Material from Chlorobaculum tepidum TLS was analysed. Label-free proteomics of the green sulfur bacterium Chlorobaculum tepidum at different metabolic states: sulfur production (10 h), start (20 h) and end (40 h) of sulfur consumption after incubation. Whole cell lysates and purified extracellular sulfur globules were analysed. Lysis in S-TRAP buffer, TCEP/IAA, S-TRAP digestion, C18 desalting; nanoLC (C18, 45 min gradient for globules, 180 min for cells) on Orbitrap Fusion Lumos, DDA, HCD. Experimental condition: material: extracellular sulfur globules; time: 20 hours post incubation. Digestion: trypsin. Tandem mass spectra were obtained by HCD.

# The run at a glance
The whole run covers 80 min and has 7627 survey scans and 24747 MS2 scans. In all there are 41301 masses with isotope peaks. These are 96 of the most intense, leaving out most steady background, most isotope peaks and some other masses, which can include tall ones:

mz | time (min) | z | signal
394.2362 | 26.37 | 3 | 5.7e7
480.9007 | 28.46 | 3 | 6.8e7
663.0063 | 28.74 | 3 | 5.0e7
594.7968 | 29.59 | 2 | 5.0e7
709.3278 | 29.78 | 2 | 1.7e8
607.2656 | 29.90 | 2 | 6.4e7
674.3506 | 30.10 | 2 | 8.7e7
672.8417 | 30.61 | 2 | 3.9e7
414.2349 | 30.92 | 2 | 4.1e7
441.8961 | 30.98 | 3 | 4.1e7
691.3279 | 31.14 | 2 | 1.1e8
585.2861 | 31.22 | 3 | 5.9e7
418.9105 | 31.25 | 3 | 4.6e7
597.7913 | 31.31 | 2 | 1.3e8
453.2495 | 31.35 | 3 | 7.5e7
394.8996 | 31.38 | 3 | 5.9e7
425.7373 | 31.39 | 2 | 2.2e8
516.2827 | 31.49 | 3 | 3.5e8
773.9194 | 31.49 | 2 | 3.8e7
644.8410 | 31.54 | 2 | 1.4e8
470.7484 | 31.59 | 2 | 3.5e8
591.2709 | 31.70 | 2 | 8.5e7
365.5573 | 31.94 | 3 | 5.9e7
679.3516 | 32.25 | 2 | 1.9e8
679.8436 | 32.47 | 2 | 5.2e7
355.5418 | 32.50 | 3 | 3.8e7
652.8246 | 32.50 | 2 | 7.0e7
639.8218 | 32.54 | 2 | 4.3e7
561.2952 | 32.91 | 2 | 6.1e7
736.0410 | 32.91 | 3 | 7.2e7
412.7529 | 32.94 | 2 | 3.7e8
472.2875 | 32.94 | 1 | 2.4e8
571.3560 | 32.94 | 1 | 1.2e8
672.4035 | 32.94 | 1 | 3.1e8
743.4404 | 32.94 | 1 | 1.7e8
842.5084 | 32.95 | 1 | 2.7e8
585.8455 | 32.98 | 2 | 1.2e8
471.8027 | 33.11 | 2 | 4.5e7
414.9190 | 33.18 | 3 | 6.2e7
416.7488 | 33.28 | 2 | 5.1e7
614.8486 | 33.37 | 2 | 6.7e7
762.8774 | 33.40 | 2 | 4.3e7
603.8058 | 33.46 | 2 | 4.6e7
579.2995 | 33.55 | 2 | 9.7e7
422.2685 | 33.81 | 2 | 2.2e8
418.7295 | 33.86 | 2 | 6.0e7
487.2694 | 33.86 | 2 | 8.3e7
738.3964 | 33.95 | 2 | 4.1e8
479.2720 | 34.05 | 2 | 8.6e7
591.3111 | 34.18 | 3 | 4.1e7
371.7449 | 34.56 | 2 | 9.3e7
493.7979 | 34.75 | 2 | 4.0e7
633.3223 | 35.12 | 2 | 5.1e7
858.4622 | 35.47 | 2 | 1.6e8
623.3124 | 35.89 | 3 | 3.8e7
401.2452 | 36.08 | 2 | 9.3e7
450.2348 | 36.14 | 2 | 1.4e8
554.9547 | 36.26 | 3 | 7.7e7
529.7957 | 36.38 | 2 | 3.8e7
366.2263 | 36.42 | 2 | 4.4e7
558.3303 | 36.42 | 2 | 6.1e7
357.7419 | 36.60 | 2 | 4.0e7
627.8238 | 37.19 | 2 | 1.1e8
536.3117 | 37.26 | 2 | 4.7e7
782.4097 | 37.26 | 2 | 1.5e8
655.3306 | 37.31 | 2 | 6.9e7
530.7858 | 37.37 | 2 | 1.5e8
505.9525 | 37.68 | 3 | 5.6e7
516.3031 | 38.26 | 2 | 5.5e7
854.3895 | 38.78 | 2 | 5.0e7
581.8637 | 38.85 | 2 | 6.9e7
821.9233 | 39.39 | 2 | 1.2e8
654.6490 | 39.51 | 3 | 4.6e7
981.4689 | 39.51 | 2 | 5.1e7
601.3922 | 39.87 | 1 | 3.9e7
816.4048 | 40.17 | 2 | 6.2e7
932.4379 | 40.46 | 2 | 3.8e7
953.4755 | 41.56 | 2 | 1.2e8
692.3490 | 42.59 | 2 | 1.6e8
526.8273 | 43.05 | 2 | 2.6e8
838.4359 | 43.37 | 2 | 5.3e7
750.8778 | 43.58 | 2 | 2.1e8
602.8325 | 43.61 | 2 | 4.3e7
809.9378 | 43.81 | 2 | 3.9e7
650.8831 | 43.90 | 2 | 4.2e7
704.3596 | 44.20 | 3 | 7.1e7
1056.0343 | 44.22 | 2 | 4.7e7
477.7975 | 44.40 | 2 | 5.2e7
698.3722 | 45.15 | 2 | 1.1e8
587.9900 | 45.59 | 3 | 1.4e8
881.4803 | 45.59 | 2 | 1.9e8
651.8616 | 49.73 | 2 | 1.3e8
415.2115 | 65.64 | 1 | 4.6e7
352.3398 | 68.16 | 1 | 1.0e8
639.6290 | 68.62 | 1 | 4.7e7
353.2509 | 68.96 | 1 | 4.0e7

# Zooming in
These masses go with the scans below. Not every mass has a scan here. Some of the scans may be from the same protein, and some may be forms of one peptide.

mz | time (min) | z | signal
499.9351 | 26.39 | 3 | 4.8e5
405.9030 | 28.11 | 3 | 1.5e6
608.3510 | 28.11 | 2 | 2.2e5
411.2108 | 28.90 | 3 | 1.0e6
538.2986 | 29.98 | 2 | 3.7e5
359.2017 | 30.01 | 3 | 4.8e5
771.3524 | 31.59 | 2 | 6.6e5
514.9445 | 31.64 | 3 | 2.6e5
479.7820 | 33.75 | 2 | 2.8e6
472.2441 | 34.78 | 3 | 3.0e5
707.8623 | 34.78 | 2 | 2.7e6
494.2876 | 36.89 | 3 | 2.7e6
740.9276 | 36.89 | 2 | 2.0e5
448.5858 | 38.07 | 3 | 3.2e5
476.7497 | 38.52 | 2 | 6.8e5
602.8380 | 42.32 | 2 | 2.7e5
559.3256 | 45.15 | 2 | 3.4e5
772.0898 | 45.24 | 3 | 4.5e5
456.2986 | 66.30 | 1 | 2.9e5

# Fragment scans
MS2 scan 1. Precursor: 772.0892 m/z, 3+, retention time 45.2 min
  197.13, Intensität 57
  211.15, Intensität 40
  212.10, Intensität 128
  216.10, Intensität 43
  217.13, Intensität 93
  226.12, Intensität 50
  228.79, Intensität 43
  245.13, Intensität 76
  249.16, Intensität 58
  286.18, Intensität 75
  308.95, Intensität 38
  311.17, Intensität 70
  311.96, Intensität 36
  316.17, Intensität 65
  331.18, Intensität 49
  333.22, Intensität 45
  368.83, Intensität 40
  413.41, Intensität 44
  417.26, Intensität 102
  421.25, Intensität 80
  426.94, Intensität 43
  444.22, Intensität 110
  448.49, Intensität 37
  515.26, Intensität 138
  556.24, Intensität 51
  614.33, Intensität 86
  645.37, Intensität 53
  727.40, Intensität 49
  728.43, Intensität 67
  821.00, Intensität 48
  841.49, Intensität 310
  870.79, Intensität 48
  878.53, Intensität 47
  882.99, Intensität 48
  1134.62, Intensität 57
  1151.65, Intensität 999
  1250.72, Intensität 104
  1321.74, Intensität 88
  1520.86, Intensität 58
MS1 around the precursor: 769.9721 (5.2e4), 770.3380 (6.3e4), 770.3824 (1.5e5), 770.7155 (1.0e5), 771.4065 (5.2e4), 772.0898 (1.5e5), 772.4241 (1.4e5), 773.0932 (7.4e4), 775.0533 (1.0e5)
Peptide call: TAIYTPFAQAVPNVPVIDKNR (confidence 0.90)
Source protein: Heterodisulfide reductase, subunit A (hdrA-2, Q8KD11)
What each peak is: internal VP at 197.13 | internal PN at 212.10 | internal PF-CO at 217.13 | internal PF at 245.13 | b3 at 286.18 | internal VPN at 311.17 | internal PFA at 316.17 | y3 at 417.26 | y7^2 at 421.25 | internal PFAQ at 444.22 | y4-NH3 at 515.26 | internal PFAQAV at 614.33 | y5 at 645.37 | y6-NH3 at 727.40 | y7 at 841.49 | y16^2 at 882.99 | y10-NH3 at 1134.62 | y10 at 1151.65 | y11 at 1250.72 | y12 at 1321.74 | y14 at 1520.86

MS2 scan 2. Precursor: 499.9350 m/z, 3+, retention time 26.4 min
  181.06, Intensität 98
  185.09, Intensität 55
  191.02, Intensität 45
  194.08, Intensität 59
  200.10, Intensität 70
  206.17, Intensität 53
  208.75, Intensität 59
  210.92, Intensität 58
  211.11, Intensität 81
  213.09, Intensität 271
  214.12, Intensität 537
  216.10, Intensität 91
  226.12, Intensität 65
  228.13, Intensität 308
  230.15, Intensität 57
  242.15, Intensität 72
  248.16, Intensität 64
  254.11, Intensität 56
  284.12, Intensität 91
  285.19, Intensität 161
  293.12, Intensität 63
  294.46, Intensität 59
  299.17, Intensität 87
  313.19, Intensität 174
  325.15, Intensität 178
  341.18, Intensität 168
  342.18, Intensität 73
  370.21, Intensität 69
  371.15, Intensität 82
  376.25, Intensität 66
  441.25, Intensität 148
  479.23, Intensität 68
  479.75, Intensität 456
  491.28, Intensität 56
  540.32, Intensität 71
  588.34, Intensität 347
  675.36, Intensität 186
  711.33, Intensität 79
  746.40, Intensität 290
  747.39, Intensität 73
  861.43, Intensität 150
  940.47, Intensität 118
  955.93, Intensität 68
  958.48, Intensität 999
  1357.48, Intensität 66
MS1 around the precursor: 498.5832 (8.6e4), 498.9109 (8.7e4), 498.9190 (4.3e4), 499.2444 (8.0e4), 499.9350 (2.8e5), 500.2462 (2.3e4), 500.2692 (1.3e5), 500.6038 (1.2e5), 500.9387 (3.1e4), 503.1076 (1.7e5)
Peptide call: VQAAAVPDASPDKTK (confidence 0.99)
Source protein: Uncharacterized protein (CT1429, Q8KCJ2)
What each peak is: internal SP at 185.09 | internal QA at 200.10 | b2-NH3 at 211.11 | internal PD at 213.09 | internal AAA at 214.12 | b2 at 228.13 | y2-H2O at 230.15 | internal AAV at 242.15 | y2 at 248.16 | internal PDA at 284.12 | b3 at 299.17 | internal AAAV at 313.19 | internal PDK at 341.18 | internal QAAA at 342.18 | b4 at 370.21 | internal PDAS at 371.15 | y3 at 376.25 | b5 at 441.25 | y9^2 at 479.75 | y4 at 491.28 | b6 at 540.32 | y5 at 588.34 | y6 at 675.36 | y7 at 746.40 | y8 at 861.43 | y9-H2O at 940.47 | y9 at 958.48

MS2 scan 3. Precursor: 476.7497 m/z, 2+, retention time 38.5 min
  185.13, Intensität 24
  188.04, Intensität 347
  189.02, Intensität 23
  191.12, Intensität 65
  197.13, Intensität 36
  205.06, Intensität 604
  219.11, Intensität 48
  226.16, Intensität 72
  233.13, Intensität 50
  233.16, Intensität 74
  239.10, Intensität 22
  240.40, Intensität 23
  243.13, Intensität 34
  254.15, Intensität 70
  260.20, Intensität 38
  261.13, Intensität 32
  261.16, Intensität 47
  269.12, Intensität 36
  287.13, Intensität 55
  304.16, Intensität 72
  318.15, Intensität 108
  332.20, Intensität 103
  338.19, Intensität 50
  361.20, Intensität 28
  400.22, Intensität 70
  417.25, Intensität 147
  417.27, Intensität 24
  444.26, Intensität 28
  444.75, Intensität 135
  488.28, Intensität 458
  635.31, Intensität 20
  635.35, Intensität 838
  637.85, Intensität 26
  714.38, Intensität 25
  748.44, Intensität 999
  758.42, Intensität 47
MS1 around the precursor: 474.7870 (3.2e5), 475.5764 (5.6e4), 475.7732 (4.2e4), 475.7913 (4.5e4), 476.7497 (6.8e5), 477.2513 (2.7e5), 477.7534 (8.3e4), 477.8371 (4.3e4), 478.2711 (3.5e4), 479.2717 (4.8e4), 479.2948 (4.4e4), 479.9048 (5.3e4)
Peptide call: GM[+15.9949]LFAIER (confidence 0.99)
Source protein: ATP-dependent RNA helicase DeaD (deaD-1, Q8KET5)
What each peak is: internal AI at 185.13 | internal FA-CO at 191.12 | b2 at 205.06 | internal FA at 219.11 | internal M[+15.9949]L-CO at 233.13 | internal LF-CO at 233.16 | internal IE at 243.13 | b3-CH4SO at 254.15 | internal M[+15.9949]L at 261.13 | internal LF at 261.16 | y2-NH3 at 287.13 | y2 at 304.16 | b3 at 318.15 | internal LFA at 332.20 | y3-NH3 at 400.22 | y3 at 417.25 | parent-CH4SO^2 at 444.75 | y4 at 488.28 | y5 at 635.35 | b7-CH4SO at 714.38 | y6 at 748.44

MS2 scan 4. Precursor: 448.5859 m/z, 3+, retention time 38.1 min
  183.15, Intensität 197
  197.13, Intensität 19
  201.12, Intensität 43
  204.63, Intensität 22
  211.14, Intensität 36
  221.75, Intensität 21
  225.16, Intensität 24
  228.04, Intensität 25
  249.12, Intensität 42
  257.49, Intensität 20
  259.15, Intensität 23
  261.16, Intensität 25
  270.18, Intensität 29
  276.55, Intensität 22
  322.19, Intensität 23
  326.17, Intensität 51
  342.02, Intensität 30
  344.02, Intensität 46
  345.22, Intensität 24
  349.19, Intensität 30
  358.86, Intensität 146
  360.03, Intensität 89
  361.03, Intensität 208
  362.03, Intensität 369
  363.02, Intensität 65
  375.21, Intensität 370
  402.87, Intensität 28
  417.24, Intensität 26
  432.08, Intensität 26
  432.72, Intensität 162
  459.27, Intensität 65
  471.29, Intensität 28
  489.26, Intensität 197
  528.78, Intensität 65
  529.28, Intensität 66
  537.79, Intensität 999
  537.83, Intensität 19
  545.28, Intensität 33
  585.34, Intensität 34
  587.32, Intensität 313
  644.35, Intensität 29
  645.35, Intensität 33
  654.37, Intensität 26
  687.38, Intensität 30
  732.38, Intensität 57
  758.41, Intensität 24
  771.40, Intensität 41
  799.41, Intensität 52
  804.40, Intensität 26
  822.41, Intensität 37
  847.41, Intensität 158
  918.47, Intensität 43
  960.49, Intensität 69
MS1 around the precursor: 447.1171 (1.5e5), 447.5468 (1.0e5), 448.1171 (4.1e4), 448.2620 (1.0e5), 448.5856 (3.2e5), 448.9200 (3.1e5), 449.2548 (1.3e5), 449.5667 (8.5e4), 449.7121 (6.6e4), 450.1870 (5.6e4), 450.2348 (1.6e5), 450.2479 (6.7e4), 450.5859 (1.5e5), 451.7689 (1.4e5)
Peptide call: AVVPLDSFRPSR (confidence 0.90)
Source protein: Leucyl/phenylalanyl-tRNA--protein transferase (aat, Q8KFI0)
What each peak is: internal PL-CO at 183.15 | internal VP at 197.13 | internal PL at 211.14 | b3 at 270.18 | internal PLD at 326.17 | y9^3 at 358.86 | y6^2 at 375.21 | y7^2 at 432.72 | y8^2 at 489.26 | y9-H2O^2 at 528.78 | y9-NH3^2 at 529.28 | y9^2 at 537.79 | y10^2 at 587.32 | y5-NH3 at 645.35 | y6-NH3 at 732.38 | y7-NH3 at 847.41 | y8-NH3 at 960.49

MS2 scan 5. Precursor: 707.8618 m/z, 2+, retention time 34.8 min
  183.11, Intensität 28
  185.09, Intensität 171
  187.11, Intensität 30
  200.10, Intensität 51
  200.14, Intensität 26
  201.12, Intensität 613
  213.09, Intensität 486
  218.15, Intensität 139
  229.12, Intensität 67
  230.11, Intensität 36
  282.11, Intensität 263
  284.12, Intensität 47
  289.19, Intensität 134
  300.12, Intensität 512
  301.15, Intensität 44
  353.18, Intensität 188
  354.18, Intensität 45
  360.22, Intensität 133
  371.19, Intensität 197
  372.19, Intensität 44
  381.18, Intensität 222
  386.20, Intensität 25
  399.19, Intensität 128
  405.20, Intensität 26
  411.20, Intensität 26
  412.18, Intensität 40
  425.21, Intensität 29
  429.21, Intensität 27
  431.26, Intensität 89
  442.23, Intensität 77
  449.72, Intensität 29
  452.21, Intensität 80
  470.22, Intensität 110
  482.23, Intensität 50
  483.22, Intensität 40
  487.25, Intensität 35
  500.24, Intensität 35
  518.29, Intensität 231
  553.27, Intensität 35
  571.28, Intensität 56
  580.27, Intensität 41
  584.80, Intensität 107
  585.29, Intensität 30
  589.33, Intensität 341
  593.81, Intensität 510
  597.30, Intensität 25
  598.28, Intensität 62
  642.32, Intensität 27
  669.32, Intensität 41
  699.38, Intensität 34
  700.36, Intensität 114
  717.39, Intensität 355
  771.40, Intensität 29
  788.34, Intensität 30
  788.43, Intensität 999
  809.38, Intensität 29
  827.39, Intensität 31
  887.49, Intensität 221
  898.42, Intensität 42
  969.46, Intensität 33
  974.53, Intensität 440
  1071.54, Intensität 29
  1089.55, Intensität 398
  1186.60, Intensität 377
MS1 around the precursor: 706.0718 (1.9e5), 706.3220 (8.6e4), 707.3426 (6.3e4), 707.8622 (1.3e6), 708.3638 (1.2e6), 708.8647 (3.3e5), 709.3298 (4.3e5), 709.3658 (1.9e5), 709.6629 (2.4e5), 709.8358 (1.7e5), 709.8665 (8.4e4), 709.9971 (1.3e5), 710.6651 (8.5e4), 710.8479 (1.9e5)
Peptide call: DIPDSVAQASAAAAK (confidence 0.99)
Source protein: Heterodisulfide reductase, subunit A (hdrA-2, Q8KD11)
What each peak is: internal PD-CO at 185.09 | internal SV at 187.11 | internal AQ at 200.10 | y2-H2O at 200.14 | a2 at 201.12 | internal PD at 213.09 | y2 at 218.15 | b2 at 229.12 | internal ASA at 230.11 | internal PDS-H2O at 282.11 | y3 at 289.19 | internal PDS at 300.12 | internal ASAA at 301.15 | y4 at 360.22 | y9-NH3^2 at 386.20 | internal PDSV at 399.19 | y5 at 431.26 | internal PDSVA at 470.22 | y6 at 518.29 | y13-H2O^2 at 584.80 | y13-NH3^2 at 585.29 | y7 at 589.33 | y13^2 at 593.81 | internal PDSVAQ at 598.28 | y8-H2O at 699.38 | y8-NH3 at 700.36 | y8 at 717.39 | y9-NH3 at 771.40 | y9 at 788.43 | y10 at 887.49 | y11 at 974.53 | y12-H2O at 1071.54 | y12 at 1089.55 | y13 at 1186.60

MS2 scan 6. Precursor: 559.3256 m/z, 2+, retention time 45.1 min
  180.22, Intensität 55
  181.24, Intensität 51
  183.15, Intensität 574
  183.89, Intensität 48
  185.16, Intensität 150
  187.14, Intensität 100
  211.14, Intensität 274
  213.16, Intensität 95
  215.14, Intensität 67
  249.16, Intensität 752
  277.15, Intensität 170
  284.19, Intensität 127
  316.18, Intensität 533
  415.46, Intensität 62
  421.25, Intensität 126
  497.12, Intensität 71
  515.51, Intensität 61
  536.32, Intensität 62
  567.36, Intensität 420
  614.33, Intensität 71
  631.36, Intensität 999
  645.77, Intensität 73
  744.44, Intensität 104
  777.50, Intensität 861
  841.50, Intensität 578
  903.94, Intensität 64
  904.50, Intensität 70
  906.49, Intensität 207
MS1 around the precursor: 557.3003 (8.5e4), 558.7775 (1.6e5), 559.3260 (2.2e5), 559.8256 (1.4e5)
Peptide call: YLPLPM[+15.9949]IVR (confidence 0.90)
Source protein: Probable endolytic peptidoglycan transglycosylase RlpA (rlpA-2, Q8KA94)
What each peak is: internal LP-CO at 183.15 | internal IV-CO at 185.16 | internal LP at 211.14 | internal IV at 213.16 | a2 at 249.16 | b2 at 277.15 | y5-CH4SO^2 at 284.19 | y5^2 at 316.18 | y7^2 at 421.25 | y5-CH4SO at 567.36 | y5-NH3 at 614.33 | y5 at 631.36 | y6 at 744.44 | y7-CH4SO at 777.50 | y7 at 841.50

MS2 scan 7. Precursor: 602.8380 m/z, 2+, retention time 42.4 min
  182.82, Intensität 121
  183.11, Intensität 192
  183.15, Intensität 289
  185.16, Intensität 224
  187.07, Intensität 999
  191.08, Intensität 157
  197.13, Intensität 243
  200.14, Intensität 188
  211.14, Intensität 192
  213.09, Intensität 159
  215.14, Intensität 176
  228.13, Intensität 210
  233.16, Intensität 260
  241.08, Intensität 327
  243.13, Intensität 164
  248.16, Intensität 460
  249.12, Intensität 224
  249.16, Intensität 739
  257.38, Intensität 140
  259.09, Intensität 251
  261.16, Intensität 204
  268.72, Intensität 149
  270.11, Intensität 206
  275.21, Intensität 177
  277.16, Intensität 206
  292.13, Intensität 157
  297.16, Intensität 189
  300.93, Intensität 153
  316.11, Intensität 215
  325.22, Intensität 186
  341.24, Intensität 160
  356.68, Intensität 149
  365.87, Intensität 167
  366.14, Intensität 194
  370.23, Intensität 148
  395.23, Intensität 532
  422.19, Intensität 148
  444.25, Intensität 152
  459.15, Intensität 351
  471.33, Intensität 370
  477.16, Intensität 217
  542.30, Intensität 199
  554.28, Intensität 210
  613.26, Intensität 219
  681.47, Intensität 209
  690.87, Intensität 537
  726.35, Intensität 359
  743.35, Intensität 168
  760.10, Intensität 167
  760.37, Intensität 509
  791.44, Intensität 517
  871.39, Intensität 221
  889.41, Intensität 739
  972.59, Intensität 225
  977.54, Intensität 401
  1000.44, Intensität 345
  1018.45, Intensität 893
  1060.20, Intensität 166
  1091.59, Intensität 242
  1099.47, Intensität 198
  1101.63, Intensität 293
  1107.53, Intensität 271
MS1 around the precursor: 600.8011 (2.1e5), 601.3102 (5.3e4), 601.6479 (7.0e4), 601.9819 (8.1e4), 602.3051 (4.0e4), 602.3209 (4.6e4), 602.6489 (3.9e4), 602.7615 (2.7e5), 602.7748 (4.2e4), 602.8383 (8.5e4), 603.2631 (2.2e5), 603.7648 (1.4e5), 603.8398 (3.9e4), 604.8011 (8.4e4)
Peptide call: INSVFEQVIR (confidence 0.90)
Source protein: Leucyl/phenylalanyl-tRNA--protein transferase (aat, Q8KFI0)
What each peak is: a2 at 200.14 | b2 at 228.13 | b3-H2O at 297.16 | y6 at 791.44 | y8 at 977.54 | y9 at 1091.59
Likely also present: YLGEIEEGFSPLPVKK, charge 3, m/z 602.66; its peaks: y2 at 275.21 | b2 at 277.16 | y4 at 471.33 | y6 at 681.47 | y9 at 972.59 | y10 at 1101.63

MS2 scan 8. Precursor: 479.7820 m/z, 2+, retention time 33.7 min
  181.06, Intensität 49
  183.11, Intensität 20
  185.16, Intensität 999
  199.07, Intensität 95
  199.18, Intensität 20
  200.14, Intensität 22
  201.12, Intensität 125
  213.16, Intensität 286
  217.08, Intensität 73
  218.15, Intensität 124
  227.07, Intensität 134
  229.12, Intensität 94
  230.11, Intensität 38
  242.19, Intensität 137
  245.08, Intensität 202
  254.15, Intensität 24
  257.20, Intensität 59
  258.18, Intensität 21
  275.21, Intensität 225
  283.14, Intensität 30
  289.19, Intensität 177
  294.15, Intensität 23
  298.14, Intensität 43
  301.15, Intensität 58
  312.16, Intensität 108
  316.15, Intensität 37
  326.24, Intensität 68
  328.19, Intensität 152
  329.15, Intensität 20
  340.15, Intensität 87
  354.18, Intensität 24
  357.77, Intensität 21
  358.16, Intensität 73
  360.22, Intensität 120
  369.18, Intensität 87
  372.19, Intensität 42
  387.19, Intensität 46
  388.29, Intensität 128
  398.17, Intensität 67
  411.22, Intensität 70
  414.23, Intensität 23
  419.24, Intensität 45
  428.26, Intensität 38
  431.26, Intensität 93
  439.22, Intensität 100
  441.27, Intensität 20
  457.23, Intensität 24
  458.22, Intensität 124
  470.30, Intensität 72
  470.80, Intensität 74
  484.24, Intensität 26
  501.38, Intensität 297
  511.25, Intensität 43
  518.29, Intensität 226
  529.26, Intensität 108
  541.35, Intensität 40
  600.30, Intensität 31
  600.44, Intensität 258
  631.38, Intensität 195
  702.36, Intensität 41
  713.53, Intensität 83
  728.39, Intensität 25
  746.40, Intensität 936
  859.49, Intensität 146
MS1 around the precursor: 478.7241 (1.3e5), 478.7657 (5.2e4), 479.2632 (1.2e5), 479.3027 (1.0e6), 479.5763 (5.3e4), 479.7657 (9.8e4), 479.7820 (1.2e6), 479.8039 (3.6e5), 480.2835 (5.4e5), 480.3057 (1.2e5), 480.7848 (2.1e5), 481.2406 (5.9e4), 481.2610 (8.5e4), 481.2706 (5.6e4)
Peptide call: VIDLSAAAAK (confidence 0.99)
Source protein: Probable endolytic peptidoglycan transglycosylase RlpA (rlpA-2, Q8KA94)
What each peak is: a2 at 185.16 | y2-H2O at 200.14 | y2-NH3 at 201.12 | b2 at 213.16 | y2 at 218.15 | internal ID at 229.12 | internal SAA at 230.11 | y3 at 289.19 | internal DLS-H2O at 298.14 | internal SAAA at 301.15 | internal DLS at 316.15 | b3 at 328.19 | y4 at 360.22 | internal DLSA at 387.19 | y5-NH3 at 414.23 | y5 at 431.26 | b4 at 441.27 | y6 at 518.29 | y7 at 631.38 | y8-H2O at 728.39 | y8 at 746.40 | y9 at 859.49

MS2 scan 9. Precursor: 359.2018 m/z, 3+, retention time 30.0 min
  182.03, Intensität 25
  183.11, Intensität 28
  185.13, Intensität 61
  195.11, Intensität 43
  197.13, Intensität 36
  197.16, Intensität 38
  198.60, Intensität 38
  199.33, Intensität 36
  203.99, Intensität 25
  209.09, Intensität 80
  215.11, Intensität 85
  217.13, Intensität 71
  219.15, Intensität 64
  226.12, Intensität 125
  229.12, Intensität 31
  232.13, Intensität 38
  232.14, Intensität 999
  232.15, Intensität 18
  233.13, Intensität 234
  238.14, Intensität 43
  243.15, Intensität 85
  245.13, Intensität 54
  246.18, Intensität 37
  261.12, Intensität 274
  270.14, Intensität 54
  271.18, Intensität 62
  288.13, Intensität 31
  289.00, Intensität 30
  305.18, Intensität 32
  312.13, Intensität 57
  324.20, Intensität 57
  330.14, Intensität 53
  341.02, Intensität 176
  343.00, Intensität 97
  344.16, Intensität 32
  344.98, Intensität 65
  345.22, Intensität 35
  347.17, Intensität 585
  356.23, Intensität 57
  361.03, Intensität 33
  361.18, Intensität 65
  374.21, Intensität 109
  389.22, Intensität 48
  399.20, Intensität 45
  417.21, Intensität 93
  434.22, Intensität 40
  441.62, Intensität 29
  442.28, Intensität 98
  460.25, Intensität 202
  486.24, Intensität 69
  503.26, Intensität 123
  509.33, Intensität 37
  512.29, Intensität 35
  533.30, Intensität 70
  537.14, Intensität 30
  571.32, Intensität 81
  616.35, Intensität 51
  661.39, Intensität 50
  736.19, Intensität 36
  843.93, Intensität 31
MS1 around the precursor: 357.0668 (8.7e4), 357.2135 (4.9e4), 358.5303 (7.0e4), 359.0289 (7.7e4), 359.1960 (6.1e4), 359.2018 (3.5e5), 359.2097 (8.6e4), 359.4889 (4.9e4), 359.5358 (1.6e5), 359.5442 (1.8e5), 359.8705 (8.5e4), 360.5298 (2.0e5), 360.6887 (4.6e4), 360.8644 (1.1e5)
Peptide call: NKPYLIDGR (confidence 0.99)
Source protein: Probable endolytic peptidoglycan transglycosylase RlpA (rlpA-2, Q8KA94)
What each peak is: y2-NH3 at 215.11 | b2-NH3 at 226.12 | internal ID at 229.12 | y2 at 232.14 | internal PY-CO at 233.13 | b2 at 243.15 | internal PY at 261.12 | y3-NH3 at 330.14 | y3 at 347.17 | internal PYL at 374.21 | internal KPY at 389.22 | y4 at 460.25 | b4-NH3 at 486.24 | b4 at 503.26 | b5 at 616.35

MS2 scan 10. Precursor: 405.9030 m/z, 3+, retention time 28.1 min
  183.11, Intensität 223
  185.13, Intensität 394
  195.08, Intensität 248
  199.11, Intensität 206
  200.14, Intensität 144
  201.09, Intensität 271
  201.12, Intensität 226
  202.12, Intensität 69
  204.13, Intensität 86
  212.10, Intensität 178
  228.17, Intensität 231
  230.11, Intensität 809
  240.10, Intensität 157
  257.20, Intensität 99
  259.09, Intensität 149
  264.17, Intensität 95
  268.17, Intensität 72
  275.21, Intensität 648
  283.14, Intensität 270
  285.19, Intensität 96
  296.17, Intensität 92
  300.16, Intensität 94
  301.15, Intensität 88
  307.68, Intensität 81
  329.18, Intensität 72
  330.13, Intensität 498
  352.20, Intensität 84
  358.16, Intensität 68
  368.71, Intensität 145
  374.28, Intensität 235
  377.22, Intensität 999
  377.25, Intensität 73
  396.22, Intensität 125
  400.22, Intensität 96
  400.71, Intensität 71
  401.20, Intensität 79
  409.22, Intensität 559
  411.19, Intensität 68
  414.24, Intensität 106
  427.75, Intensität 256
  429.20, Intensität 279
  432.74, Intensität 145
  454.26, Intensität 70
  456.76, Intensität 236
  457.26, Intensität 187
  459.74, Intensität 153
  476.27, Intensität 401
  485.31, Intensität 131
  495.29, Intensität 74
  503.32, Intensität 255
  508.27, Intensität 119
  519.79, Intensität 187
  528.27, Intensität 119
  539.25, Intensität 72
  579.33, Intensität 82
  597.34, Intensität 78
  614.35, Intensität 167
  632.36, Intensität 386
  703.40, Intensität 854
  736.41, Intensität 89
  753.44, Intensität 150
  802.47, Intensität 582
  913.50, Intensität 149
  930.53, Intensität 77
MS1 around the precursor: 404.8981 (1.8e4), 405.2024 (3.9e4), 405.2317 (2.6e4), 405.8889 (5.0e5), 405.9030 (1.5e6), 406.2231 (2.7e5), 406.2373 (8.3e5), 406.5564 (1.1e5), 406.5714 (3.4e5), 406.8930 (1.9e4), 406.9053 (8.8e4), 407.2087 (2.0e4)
Peptide call: LATQVAEEVKK (confidence 0.99)
Source protein: ATPase, ParA family (CT1852, Q8KBD6)
What each peak is: b2 at 185.13 | y2-H2O at 257.20 | b3-H2O at 268.17 | y2 at 275.21 | internal ATQ-H2O at 283.14 | internal VAE at 300.16 | internal ATQ at 301.15 | y5-H2O^2 at 307.68 | internal TQV at 329.18 | internal AEE at 330.13 | y6^2 at 352.20 | internal EEV at 358.16 | y3 at 374.28 | b4-H2O at 396.22 | internal ATQV at 400.22 | b4 at 414.24 | internal VAEE at 429.20 | y8-H2O^2 at 456.76 | y8-NH3^2 at 457.26 | y4-H2O at 485.31 | b5-H2O at 495.29 | y4 at 503.32 | y5-H2O at 614.35 | y5 at 632.36 | y6 at 703.40 | y7 at 802.47 | y8-NH3 at 913.50 | y8 at 930.53

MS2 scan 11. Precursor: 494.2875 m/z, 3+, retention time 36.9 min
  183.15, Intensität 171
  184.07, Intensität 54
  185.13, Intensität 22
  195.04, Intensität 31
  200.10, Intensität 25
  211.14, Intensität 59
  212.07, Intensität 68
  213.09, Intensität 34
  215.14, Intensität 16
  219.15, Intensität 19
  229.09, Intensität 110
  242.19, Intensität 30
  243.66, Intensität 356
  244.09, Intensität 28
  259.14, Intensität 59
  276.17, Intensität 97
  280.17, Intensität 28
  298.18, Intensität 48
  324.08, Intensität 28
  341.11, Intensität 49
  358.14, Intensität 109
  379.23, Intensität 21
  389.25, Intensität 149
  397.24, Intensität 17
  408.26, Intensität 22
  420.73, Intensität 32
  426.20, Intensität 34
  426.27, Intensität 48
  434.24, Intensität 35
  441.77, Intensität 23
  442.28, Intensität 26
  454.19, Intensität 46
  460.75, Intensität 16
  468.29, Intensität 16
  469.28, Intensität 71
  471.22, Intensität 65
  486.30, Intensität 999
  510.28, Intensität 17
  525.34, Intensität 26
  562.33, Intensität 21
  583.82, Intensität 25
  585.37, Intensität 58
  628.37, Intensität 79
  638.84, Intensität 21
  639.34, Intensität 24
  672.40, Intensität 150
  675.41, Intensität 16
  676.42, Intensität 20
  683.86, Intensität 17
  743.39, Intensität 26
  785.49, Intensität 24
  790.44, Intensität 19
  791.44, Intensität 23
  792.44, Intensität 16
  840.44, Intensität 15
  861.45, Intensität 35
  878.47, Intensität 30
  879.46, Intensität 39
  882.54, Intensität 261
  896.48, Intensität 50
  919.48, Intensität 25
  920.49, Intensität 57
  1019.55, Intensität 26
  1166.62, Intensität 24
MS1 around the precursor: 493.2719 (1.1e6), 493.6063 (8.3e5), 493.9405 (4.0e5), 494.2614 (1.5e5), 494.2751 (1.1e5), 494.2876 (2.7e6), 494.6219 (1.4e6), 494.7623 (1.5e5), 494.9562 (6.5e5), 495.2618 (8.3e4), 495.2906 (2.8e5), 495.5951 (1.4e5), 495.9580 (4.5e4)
Peptide call: NNELKPISVPITR (confidence 0.99)
Source protein: Heterodisulfide reductase, subunit A (hdrA-2, Q8KD11)
What each peak is: internal PI-CO at 183.15 | internal PI at 211.14 | b2-NH3 at 212.07 | internal IT at 215.14 | b2 at 229.09 | internal LK at 242.19 | y4^2 at 243.66 | internal NE at 244.09 | y2-NH3 at 259.14 | y2 at 276.17 | internal PIS-H2O at 280.17 | internal PIS at 298.18 | b3-NH3 at 341.11 | b3 at 358.14 | y3 at 389.25 | internal PISV at 397.24 | internal KPIS at 426.27 | y8^2 at 441.77 | b4-NH3 at 454.19 | y4-H2O at 468.29 | y4-NH3 at 469.28 | b4 at 471.22 | y4 at 486.30 | y5 at 585.37 | y6 at 672.40 | y7 at 785.49 | b7-H2O at 791.44 | b8-H2O at 878.47 | b8-NH3 at 879.46 | y8 at 882.54 | b8 at 896.48
Likely also present: IAQFVEDLKTTGR, charge 3, m/z 493.27; its peaks: b2 at 185.13 | y4 at 434.24 | y5 at 562.33 | y6 at 675.41 | y7 at 790.44 | y8 at 919.48

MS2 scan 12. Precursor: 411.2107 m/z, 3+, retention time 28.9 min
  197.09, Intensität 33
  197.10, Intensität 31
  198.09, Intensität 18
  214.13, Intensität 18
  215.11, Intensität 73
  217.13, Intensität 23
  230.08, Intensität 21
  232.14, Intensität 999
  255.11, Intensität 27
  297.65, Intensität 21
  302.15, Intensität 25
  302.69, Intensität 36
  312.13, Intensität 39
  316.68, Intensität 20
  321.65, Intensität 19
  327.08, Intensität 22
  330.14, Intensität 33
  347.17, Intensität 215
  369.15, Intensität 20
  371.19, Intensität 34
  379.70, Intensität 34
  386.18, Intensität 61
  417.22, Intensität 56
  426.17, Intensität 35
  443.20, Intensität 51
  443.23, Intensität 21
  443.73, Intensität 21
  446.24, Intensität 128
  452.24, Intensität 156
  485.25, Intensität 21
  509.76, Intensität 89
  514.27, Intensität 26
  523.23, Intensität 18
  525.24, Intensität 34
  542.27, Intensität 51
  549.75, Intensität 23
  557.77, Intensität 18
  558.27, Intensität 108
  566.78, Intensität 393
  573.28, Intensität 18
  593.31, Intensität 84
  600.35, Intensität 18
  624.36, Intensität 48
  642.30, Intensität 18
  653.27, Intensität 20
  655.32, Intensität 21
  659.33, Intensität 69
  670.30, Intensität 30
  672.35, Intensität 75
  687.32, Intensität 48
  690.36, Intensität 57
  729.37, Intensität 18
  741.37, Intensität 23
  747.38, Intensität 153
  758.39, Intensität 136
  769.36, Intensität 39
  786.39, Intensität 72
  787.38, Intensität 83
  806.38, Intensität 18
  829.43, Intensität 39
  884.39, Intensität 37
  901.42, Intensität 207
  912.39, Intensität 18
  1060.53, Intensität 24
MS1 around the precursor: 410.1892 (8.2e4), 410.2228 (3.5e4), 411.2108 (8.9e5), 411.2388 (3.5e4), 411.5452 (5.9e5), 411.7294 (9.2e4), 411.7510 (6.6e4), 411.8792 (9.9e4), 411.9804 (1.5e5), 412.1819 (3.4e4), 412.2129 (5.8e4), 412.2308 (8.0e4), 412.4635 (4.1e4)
Peptide call: VNDRGPFVDGR (confidence 0.99)
Source protein: Probable endolytic peptidoglycan transglycosylase RlpA (rlpA-2, Q8KA94)
What each peak is: b2-NH3 at 197.09 | y2-H2O at 214.13 | y2-NH3 at 215.11 | internal ND at 230.08 | y2 at 232.14 | internal GPF at 302.15 | y3-NH3 at 330.14 | y3 at 347.17 | internal NDR at 386.18 | internal NDRG at 443.20 | b8^2 at 443.23 | y8-NH3^2 at 443.73 | y4 at 446.24 | y8^2 at 452.24 | b4 at 485.25 | y9^2 at 509.76 | a5 at 514.27 | b5-NH3 at 525.24 | b5 at 542.27 | y10-H2O^2 at 557.77 | y10-NH3^2 at 558.27 | y10^2 at 566.78 | y5 at 593.31 | y6-H2O at 672.35 | y6 at 690.36 | y7-H2O at 729.37 | y7 at 747.38 | a7 at 758.39 | b7-NH3 at 769.36 | b7 at 786.39

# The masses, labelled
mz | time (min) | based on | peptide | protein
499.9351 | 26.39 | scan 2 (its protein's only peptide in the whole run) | VQAAAVPDASPDKTK | Uncharacterized protein (Q8KCJ2) (rests on one peptide)
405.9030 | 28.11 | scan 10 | LATQVAEEVKK | ATPase, ParA family (Q8KBD6)
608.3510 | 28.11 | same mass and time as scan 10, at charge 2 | LATQVAEEVKK | ATPase, ParA family (Q8KBD6)
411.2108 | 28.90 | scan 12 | VNDRGPFVDGR | rlpA-2
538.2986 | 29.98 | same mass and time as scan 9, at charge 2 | NKPYLIDGR | rlpA-2
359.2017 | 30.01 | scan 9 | NKPYLIDGR | rlpA-2
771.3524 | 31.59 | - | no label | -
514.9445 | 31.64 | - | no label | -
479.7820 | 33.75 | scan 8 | VIDLSAAAAK | rlpA-2
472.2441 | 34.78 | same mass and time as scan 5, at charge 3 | DIPDSVAQASAAAAK | hdrA-2
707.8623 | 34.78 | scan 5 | DIPDSVAQASAAAAK | hdrA-2
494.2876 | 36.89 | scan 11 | NNELKPISVPITR | hdrA-2
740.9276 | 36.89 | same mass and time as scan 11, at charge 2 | NNELKPISVPITR | hdrA-2
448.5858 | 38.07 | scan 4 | AVVPLDSFRPSR | aat
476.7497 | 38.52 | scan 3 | GM[+15.9949]LFAIER | deaD-1
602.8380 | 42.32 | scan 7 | INSVFEQVIR | aat
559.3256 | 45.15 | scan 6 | YLPLPM[+15.9949]IVR | rlpA-2
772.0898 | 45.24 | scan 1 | TAIYTPFAQAVPNVPVIDKNR | hdrA-2
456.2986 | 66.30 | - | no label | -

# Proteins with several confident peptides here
- Scans 1, 5 and 11: 3 peptides of Heterodisulfide reductase, subunit A (hdrA-2, Q8KD11). These scans cover residues 140-152, 281-301 and 559-573 of its 668 residues.
- Scans 4 and 7: 2 peptides of Leucyl/phenylalanyl-tRNA--protein transferase (aat, Q8KFI0). These scans cover residues 35-46 and 61-70 of its 194 residues.
- Scans 6, 8, 9 and 12: 4 peptides of Probable endolytic peptidoglycan transglycosylase RlpA (rlpA-2, Q8KA94). These scans cover residues 48-56, 108-116 and 130-150 of its 169 residues.